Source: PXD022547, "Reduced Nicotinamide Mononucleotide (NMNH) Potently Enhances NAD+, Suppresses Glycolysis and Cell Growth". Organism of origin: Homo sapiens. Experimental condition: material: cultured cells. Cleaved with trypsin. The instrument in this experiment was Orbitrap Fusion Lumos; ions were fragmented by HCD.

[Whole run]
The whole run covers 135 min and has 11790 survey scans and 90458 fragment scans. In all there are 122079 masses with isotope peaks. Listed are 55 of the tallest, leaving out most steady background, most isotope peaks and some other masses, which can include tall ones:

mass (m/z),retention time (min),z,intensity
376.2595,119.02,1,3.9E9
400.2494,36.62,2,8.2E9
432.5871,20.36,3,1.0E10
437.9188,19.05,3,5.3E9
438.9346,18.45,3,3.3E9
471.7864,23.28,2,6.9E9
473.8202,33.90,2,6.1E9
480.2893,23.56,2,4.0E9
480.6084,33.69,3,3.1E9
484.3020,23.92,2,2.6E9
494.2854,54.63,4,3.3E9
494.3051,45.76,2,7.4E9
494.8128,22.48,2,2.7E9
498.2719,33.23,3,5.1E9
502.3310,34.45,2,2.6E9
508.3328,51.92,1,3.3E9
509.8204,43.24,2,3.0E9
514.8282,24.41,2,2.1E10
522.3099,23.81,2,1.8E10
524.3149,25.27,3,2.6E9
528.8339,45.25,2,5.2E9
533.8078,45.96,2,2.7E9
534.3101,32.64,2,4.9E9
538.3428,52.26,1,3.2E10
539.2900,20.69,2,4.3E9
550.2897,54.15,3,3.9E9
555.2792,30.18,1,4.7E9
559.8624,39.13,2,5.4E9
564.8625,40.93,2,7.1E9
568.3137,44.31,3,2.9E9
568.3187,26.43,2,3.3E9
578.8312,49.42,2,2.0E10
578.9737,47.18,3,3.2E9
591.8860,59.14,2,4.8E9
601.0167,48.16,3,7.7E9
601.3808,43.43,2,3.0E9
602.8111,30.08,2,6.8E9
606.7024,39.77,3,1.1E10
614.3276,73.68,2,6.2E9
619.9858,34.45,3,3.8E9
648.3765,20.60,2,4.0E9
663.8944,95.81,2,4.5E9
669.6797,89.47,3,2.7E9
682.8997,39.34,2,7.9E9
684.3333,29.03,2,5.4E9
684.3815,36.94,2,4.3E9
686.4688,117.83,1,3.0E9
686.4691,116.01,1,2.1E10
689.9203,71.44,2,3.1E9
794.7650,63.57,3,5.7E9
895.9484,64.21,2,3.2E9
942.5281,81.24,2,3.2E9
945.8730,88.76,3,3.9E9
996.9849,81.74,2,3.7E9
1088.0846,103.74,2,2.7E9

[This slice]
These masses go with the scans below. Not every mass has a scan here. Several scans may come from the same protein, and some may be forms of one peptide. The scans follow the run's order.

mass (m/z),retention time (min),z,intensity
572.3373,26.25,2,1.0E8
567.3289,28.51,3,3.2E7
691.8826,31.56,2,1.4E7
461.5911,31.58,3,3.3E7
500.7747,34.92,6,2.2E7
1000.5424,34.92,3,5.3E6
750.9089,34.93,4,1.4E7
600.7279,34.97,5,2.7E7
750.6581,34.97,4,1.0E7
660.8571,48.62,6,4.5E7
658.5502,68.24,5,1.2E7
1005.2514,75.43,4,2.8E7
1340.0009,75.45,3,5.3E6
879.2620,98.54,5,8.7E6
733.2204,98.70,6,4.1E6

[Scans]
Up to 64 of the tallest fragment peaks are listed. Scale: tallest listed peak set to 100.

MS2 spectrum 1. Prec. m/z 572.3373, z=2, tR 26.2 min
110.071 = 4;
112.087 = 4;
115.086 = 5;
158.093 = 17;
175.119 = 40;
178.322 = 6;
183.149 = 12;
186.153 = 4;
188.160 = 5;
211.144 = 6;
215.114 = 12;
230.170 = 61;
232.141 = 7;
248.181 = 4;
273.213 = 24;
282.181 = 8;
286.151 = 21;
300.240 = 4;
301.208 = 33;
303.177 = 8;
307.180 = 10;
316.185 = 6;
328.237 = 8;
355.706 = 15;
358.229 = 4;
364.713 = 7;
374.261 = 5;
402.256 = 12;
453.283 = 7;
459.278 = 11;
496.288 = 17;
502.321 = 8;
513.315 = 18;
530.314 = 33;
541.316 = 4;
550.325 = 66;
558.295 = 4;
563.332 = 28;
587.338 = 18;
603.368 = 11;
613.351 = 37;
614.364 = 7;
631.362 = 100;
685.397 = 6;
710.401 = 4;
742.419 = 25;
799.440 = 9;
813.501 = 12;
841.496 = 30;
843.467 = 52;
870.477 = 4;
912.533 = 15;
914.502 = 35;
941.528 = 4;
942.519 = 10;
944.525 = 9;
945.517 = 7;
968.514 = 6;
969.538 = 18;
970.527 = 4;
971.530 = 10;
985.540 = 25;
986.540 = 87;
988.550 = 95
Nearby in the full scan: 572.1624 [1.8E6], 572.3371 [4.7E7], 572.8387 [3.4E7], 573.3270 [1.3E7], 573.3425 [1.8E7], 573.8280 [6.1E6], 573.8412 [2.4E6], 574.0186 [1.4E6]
Leading candidate: (tmt)-ATGATPIAGR
Reliability: near certain, 99%
Close rivals: none in contention
What each peak is:
112.087: immonium R-NH3
158.093: y1-NH3
175.119: y1
183.149: int. PI-CO
211.144: int. PI
215.114: y2-NH3
230.170: cleaved tag
232.141: y2
273.213: a1
282.181: int. PIA
286.151: y3-NH3
301.208: b1
303.177: y3
374.261: a2
402.256: b2
459.278: b3
496.288: y5-NH3
502.321: a4
513.315: y5
530.314: b4
563.332: prec-H2O^2
603.368: a5
613.351: b5-H2O
614.364: y6
631.362: b5
685.397: y7
710.401: b6-H2O
742.419: y8
813.501: a7
841.496: b7
843.467: y9
912.533: b8

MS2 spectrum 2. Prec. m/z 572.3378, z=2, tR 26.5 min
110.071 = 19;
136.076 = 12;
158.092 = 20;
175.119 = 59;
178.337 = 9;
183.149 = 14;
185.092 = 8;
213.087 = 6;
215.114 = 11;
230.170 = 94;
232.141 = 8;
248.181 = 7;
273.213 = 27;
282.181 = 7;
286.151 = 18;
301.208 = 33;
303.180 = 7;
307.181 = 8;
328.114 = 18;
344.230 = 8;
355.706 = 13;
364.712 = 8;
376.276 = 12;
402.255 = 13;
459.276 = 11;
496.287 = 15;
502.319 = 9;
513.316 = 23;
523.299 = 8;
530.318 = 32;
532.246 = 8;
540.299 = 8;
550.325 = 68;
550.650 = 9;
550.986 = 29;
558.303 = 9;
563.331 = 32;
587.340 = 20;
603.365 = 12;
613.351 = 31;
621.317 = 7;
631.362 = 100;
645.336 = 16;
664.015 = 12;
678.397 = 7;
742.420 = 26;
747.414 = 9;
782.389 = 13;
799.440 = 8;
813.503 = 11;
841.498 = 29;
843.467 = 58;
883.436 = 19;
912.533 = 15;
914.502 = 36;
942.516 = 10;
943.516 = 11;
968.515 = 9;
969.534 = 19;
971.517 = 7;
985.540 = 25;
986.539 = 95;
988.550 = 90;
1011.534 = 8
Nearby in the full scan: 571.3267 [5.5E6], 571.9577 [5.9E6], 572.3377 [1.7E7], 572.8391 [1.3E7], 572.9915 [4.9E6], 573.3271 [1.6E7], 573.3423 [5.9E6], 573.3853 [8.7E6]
Same precursor as scan 1 and at about the same time. The peaks in common include scan 1's b7, b8, y1, y2, y3, y5, y8 and y9.
Leading candidate: (tmt)-ATGATPIAGR
Reliability: near certain, 99%
Close rivals: none in contention
What each peak is:
158.092: y1-NH3
175.119: y1
215.114: y2-NH3
230.170: cleaved tag
232.141: y2
273.213: a1
282.181: int. PIA
286.151: y3-NH3
301.208: b1
303.180: y3
402.255: b2
459.276: b3
496.287: y5-NH3
502.319: a4
513.316: y5
530.318: b4
563.331: prec-H2O^2
603.365: a5
613.351: b5-H2O
631.362: b5
742.420: y8
813.503: a7
841.498: b7
843.467: y9
912.533: b8

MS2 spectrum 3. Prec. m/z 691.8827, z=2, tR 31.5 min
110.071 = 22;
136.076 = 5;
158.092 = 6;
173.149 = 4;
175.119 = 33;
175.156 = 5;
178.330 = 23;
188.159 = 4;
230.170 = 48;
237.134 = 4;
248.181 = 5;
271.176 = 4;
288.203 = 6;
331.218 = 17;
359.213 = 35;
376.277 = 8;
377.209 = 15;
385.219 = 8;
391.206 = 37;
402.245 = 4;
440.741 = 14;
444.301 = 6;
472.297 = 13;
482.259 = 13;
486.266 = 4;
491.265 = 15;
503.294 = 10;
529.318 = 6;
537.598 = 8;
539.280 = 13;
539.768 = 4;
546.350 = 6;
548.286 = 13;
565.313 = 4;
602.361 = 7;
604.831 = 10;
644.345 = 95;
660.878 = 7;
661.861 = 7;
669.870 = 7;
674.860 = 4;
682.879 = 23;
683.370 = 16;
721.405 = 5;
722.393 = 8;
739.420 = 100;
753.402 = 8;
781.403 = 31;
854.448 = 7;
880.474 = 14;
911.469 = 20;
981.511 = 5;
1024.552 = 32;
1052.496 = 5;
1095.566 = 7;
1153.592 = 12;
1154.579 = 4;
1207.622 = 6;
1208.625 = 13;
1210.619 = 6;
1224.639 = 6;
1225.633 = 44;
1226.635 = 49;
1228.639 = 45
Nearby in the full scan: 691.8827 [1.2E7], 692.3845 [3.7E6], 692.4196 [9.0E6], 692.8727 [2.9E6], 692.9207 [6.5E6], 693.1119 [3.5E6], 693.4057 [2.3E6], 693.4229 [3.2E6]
Leading candidate: (tmt)-ELGDHVTNLR
Reliability: near certain, 99%
Close rivals: none in contention
What each peak is:
110.071: immonium H
158.092: y1-NH3
175.119: y1
230.170: cleaved tag
237.134: int. HV
271.176: y2-NH3
288.203: y2
331.218: a1
359.213: b1
385.219: y3-NH3
391.206: b5^2
402.245: y3
440.741: b6^2
444.301: a2
472.297: b2
482.259: b7-H2O^2
486.266: y4-NH3
491.265: b7^2
503.294: y4
529.318: b3
539.280: b8-H2O^2
539.768: b8-NH3^2
548.286: b8^2
602.361: y5
604.831: b9^2
644.345: b4
682.879: prec-H2O^2
683.370: prec-NH3^2
721.405: y6-H2O
722.393: y6-NH3
739.420: y6
781.403: b5
854.448: y7
880.474: b6
911.469: y8
981.511: b7
1024.552: y9
1095.566: b8

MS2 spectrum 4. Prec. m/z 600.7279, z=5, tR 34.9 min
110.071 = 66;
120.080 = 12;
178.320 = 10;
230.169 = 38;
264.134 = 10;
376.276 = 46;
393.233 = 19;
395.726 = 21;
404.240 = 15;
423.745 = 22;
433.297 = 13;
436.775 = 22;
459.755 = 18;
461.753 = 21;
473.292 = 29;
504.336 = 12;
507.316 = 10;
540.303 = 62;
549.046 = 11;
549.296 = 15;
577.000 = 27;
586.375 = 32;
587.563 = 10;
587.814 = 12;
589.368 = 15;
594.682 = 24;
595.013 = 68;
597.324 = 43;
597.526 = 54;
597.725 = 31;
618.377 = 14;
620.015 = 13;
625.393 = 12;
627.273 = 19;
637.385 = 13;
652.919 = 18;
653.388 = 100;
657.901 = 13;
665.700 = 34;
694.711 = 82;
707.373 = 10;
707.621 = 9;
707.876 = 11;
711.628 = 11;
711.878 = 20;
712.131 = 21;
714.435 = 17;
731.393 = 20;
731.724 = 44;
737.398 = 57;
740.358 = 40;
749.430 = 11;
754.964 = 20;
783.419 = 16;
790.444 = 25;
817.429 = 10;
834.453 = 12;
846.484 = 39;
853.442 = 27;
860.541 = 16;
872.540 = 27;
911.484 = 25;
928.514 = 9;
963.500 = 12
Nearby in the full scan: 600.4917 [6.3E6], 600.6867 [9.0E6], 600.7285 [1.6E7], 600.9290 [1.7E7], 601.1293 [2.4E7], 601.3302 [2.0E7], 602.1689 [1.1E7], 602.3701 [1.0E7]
Leading candidate: (tmt)-YFLHQSHEEREHAEK(tmt)LMK(tmt)
Reliability: near certain, 99%
Close rivals: none in contention
What each peak is:
110.071: immonium H
120.080: immonium F
230.169: cleaved tag
376.276: y1
393.233: b1
395.726: b4^2
459.755: b5^2
507.316: y2
540.303: b2
577.000: y10^3
589.368: y6^2
597.324: prec-NH3^5
597.526: prec-NH3^5 isotope
597.725: prec-NH3^5 2nd isotope
620.015: y11^3
625.393: a3
653.388: b3
657.901: y7^2
665.700: y12^3
694.711: y13^3
737.398: y14^3
790.444: b4

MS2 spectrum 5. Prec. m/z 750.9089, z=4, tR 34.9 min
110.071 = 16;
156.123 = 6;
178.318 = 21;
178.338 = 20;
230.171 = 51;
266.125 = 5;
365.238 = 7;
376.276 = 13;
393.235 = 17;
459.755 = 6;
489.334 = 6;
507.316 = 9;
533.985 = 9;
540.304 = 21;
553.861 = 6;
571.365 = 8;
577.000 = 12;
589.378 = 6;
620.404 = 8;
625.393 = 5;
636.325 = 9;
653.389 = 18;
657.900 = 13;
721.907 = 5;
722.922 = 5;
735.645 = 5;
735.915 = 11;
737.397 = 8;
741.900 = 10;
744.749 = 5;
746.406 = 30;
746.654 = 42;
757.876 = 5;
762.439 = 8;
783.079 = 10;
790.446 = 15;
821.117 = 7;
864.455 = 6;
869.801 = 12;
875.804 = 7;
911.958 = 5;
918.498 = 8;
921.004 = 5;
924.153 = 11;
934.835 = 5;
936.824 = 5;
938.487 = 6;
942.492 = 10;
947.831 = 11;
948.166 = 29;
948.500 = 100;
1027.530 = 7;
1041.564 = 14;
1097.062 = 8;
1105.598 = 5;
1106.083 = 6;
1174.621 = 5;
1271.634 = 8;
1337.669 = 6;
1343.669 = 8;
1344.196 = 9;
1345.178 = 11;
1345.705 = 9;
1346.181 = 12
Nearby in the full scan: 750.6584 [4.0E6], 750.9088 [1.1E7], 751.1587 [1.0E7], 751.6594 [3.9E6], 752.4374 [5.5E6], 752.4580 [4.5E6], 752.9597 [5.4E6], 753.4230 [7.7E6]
Leading candidate: (tmt)-YFLHQSHEEREHAEK(tmt)LMK(tmt) picked at isotope +1
Reliability: near certain, 99%
Close rivals: none in contention
What each peak is:
110.071: immonium H
230.171: cleaved tag
365.238: a1
376.276: y1
393.235: b1
459.755: b5^2
489.334: y4^2
507.316: y2
533.985: y9^3
540.304: b2
553.861: y5^2
577.000: y10^3
589.378: y6^2
620.404: y3
625.393: a3
636.325: b8^2
653.389: b3
657.900: y7^2
737.397: y14^3
746.406: prec-NH3^4
746.654: prec-NH3^4 isotope
783.079: y15^3
790.446: b4
869.801: y17^3
911.958: b12^2
918.498: b5
921.004: y11-NH3^2
1041.564: y13^2
1097.062: y14-NH3^2
1105.598: y14^2
1271.634: b8

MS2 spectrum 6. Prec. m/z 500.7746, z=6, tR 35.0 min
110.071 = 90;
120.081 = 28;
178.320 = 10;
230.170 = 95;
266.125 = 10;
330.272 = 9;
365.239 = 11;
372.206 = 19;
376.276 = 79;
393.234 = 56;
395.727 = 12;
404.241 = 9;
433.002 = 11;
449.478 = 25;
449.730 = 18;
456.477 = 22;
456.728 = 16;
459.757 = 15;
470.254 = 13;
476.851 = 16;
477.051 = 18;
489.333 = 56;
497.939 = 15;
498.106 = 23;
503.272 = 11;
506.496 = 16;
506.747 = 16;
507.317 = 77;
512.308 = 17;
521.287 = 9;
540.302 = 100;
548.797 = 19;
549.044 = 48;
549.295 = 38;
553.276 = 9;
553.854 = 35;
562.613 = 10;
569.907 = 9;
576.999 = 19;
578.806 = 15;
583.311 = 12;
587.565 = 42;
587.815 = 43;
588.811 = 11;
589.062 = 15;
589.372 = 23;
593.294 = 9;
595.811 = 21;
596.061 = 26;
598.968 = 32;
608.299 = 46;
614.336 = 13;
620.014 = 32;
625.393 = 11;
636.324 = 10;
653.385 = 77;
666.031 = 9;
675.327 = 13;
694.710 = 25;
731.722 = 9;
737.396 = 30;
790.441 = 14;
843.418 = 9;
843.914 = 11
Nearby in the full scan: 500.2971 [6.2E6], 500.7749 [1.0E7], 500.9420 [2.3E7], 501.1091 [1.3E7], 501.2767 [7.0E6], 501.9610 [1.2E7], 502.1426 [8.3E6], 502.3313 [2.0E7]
The same neutral mass as scan 4, at another charge and at about the same time. Shared peaks include that scan's b5^2, y1, y2, y6^2, y10^3, y11^3, y13^3 and y14^3.
Leading candidate: (tmt)-YFLHQSHEEREHAEK(tmt)LMK(tmt)
Reliability: near certain, 99%
Close rivals: none in contention
What each peak is:
110.071: immonium H
120.081: immonium F
230.170: cleaved tag
266.125: int. HQ
365.239: a1
376.276: y1
393.234: b1
395.727: b4^2
459.757: b5^2
489.333: y4^2
497.939: prec-NH3^6
498.106: prec-NH3^6 isotope
503.272: b6^2
507.317: y2
512.308: a2
540.302: b2
553.854: y5^2
562.613: b11^3
576.999: y10^3
589.372: y6^2
608.299: b12^3
620.014: y11^3
625.393: a3
636.324: b8^2
653.385: b3
694.710: y13^3
737.396: y14^3
790.441: b4
843.418: b11^2
843.914: b11^2 isotope

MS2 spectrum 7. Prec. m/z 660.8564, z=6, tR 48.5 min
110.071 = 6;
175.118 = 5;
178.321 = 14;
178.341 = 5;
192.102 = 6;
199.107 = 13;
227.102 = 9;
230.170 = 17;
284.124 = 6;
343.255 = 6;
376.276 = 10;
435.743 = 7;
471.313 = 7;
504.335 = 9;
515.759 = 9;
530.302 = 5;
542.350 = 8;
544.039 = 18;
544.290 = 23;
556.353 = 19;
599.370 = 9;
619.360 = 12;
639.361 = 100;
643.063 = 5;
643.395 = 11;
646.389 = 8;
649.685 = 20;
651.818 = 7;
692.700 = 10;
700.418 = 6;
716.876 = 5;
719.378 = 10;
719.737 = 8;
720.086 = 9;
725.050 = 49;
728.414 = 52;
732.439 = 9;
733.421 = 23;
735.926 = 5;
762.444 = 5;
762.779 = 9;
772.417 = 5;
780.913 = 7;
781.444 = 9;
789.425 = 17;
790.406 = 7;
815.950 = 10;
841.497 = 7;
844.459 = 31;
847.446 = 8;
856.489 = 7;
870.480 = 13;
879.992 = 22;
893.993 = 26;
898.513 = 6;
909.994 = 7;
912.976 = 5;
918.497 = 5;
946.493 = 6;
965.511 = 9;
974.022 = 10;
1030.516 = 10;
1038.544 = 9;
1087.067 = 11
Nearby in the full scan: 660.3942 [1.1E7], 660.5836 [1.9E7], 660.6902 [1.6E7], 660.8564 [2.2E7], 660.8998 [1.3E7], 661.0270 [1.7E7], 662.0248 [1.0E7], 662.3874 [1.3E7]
Leading candidate: (tmt)-IQAGEIGEMK(tmt)DGVPEGAQLQGPVHRNPTYRPR picked at isotope +1
Reliability: near certain, 99%
Close rivals: none in contention
What each peak is:
110.071: immonium H
175.118: y1
199.107: int. PT
227.102: int. PE
230.170: cleaved tag
284.124: int. PEG
343.255: b1
471.313: b2
542.350: b3
599.370: b4
649.685: y17^3
692.700: y18^3
700.418: a5
716.876: y12-NH3^2
725.050: y19^3
728.414: b5
772.417: y6-NH3
780.913: y13-NH3^2
815.950: b11^2
841.497: b6
844.459: b12^2
893.993: b13^2
898.513: b7
909.994: y15^2
965.511: y17-NH3^2
974.022: y17^2
1038.544: y18^2
1087.067: y19^2

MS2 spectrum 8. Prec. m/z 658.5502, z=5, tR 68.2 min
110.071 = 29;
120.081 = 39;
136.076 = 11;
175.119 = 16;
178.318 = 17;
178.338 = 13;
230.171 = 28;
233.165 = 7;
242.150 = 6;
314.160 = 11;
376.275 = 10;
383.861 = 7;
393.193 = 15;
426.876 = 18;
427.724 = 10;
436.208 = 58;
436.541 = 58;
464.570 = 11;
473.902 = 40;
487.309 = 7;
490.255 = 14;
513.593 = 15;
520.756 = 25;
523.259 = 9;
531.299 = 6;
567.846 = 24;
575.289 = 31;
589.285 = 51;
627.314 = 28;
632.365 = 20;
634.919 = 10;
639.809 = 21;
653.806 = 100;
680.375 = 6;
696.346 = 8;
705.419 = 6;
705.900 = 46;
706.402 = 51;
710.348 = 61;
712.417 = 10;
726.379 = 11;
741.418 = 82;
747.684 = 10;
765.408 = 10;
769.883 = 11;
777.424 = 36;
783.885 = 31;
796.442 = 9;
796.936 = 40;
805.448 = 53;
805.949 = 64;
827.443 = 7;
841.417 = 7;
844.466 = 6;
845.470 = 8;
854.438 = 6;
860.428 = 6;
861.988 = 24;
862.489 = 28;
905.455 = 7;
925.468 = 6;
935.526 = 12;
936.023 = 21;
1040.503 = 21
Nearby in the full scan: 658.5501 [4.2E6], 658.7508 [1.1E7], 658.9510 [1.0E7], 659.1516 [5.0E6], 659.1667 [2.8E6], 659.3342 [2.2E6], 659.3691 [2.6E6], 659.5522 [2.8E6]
Leading candidate: (tmt)-MEHVQADHELFLQAFEK(tmt)PTQIYR
Reliability: near certain, 99%
Close rivals: none in contention
What each peak is:
110.071: immonium H
120.081: immonium F
136.076: immonium Y
175.119: y1
230.171: cleaved tag
242.150: int. LQ
314.160: b3^2
393.193: b8^3
427.724: b5^2
436.208: b9^3
436.541: b9^3 isotope
473.902: b10^3
487.309: int. EK(tmt)
490.255: b2
520.756: b7^2
567.846: y7^2
589.285: b8^2
627.314: b3
632.365: y8^2
653.806: b9^2
680.375: y5
705.419: int. AFEK(tmt)
705.900: y9^2
706.402: y9^2 isotope
710.348: b10^2
726.379: b4
741.418: y10^2
777.424: y6
783.885: b11^2
796.442: y11-H2O^2
796.936: y11-NH3^2
805.448: y11^2
805.949: y11^2 isotope
854.438: b5
861.988: y12^2
862.489: y12^2 isotope
925.468: b6
935.526: y13^2
936.023: y13^2 isotope
1040.503: b7

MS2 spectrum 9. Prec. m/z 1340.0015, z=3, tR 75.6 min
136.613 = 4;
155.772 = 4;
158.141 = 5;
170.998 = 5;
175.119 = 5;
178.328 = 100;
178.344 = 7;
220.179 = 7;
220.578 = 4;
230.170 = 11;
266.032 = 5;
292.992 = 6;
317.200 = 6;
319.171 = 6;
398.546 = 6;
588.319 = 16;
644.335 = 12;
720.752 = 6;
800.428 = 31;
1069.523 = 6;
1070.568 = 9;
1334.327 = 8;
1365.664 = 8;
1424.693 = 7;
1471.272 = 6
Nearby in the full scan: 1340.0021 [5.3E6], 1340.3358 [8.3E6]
Leading candidate: (tmt)-SVGDGETVEFDVVEGEK(tmt)GAEAANVTGPDGVPVEGSR
Reliability: very likely, 90%
Close rivals: none in contention
What each peak is:
175.119: y1
230.170: cleaved tag
317.200: b1
319.171: y3
588.319: b4
644.335: y6
800.428: y8
1069.523: y11
1070.568: y20^2
1334.327: prec-NH3^3
1365.664: b11
1424.693: b24^2

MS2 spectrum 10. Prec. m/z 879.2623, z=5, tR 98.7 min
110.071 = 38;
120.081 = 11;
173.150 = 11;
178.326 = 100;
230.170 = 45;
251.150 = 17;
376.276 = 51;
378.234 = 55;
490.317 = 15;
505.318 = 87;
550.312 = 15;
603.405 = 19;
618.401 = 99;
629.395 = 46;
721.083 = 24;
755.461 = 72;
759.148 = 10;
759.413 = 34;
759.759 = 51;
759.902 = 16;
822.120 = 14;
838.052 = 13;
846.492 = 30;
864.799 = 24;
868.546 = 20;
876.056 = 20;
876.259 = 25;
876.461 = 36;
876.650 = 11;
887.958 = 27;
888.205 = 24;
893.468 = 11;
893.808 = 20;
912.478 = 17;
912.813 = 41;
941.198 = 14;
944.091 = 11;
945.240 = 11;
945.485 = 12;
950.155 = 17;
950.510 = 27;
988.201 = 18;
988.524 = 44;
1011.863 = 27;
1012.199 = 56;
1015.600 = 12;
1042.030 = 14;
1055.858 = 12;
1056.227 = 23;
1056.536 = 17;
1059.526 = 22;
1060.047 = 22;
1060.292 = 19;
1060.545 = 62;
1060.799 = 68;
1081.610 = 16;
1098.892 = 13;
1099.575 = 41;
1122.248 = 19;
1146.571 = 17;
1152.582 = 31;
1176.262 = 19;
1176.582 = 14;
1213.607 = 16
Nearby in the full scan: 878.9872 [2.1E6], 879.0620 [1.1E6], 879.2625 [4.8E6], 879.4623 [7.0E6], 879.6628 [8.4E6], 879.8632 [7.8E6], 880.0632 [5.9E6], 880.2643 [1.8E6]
Leading candidate: (tmt)-IFLQDIK(tmt)K(tmt)PDC(cam)DDWESGLNAMEC(cam)ALHLEK(tmt)
Reliability: near certain, 99%
Close rivals: none in contention
What each peak is:
110.071: immonium H
120.081: immonium F
230.170: cleaved tag
376.276: y1
378.234: y4^2
490.317: b2
505.318: y2
550.312: y7^2
603.405: b3
618.401: y3
629.395: b10^3
721.083: b12^3
755.461: y4
759.413: b13^3
846.492: b5
868.546: y5
893.468: b16^3
893.808: b16^3 isotope
912.478: b17^3
912.813: b17^3 isotope
988.201: b19^3
1011.863: b20^3
1012.199: b20^3 isotope
1081.610: y7-H2O

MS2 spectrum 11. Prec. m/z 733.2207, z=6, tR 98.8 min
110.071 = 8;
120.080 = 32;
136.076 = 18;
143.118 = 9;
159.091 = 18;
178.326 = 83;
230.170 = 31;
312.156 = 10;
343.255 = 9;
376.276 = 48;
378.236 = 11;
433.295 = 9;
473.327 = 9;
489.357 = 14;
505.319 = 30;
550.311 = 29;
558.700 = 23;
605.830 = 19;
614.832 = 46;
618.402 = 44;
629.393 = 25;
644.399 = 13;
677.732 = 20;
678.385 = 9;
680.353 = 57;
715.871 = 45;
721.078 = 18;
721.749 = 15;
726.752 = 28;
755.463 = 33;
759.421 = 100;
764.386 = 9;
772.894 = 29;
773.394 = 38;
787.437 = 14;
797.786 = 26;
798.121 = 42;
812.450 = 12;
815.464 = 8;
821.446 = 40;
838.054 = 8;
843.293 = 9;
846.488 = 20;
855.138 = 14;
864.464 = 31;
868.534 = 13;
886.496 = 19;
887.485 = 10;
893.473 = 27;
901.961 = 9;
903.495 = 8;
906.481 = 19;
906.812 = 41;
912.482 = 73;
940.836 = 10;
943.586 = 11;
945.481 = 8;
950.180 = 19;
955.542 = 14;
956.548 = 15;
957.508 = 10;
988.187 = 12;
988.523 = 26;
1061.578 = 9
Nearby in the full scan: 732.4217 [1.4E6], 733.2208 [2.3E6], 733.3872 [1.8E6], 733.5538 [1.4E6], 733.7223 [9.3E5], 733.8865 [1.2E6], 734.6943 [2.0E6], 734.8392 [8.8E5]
Leading candidate: (tmt)-IFLQDIK(tmt)K(tmt)PDC(cam)DDWESGLNAMEC(cam)ALHLEK(tmt) picked at isotope +2
Reliability: near certain, 98%
Close rivals: none in contention
What each peak is:
110.071: immonium H
120.080: immonium F
159.091: immonium W
230.170: cleaved tag
343.255: b1
376.276: y1
378.236: y4^2
505.319: y2
550.311: y7^2
558.700: b8^3
605.830: y8-H2O^2
614.832: y8^2
618.402: y3
629.393: b10^3
680.353: y9^2
715.871: y10^2
721.078: b12^3
755.463: y4
759.421: b13^3
764.386: y11-NH3^2
772.894: y11^2
773.394: y11^2 isotope
821.446: b14^3
846.488: b5
864.464: b15^3
868.534: y5
893.473: b16^3
912.482: b17^3
943.586: b10^2
950.180: b18^3
988.187: b19^3
988.523: b19^3 isotope

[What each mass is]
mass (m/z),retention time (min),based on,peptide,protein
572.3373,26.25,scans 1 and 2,(tmt)-ATGATPIAGR,RPSA2 (or a close relative)
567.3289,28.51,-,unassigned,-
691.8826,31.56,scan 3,(tmt)-ELGDHVTNLR,FTH1
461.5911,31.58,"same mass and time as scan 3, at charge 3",(tmt)-ELGDHVTNLR,FTH1
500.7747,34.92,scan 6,(tmt)-YFLHQSHEEREHAEK(tmt)LMK(tmt),FTH1
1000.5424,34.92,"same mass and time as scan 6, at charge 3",(tmt)-YFLHQSHEEREHAEK(tmt)LMK(tmt),FTH1
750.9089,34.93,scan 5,(tmt)-YFLHQSHEEREHAEK(tmt)LMK(tmt) picked at isotope +1,FTH1
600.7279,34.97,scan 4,(tmt)-YFLHQSHEEREHAEK(tmt)LMK(tmt),FTH1
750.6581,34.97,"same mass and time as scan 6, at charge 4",(tmt)-YFLHQSHEEREHAEK(tmt)LMK(tmt),FTH1
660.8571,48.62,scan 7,(tmt)-IQAGEIGEMK(tmt)DGVPEGAQLQGPVHRNPTYRPR picked at isotope +1,YBX3
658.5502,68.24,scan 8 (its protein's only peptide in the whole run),(tmt)-MEHVQADHELFLQAFEK(tmt)PTQIYR,SUZ12 (rests on one peptide)
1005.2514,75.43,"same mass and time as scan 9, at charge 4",(tmt)-SVGDGETVEFDVVEGEK(tmt)GAEAANVTGPDGVPVEGSR,YBX3
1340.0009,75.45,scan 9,(tmt)-SVGDGETVEFDVVEGEK(tmt)GAEAANVTGPDGVPVEGSR,YBX3
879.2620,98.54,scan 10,(tmt)-IFLQDIK(tmt)K(tmt)PDC(cam)DDWESGLNAMEC(cam)ALHLEK(tmt),FTH1
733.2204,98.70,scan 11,(tmt)-IFLQDIK(tmt)K(tmt)PDC(cam)DDWESGLNAMEC(cam)ALHLEK(tmt) picked at isotope +2,FTH1

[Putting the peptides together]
- Scans 3, 4, 5, 6, 10 and 11: 3 peptides of Ferritin heavy chain (FTH1, P02794). These scans cover residues 55-72, 81-109 and 148-157 of its 183 residues.
- Scans 7 and 9: 2 peptides of Y-box-binding protein 3 (YBX3, P16989). These scans cover residues 134-169 and 259-290 of its 372 residues.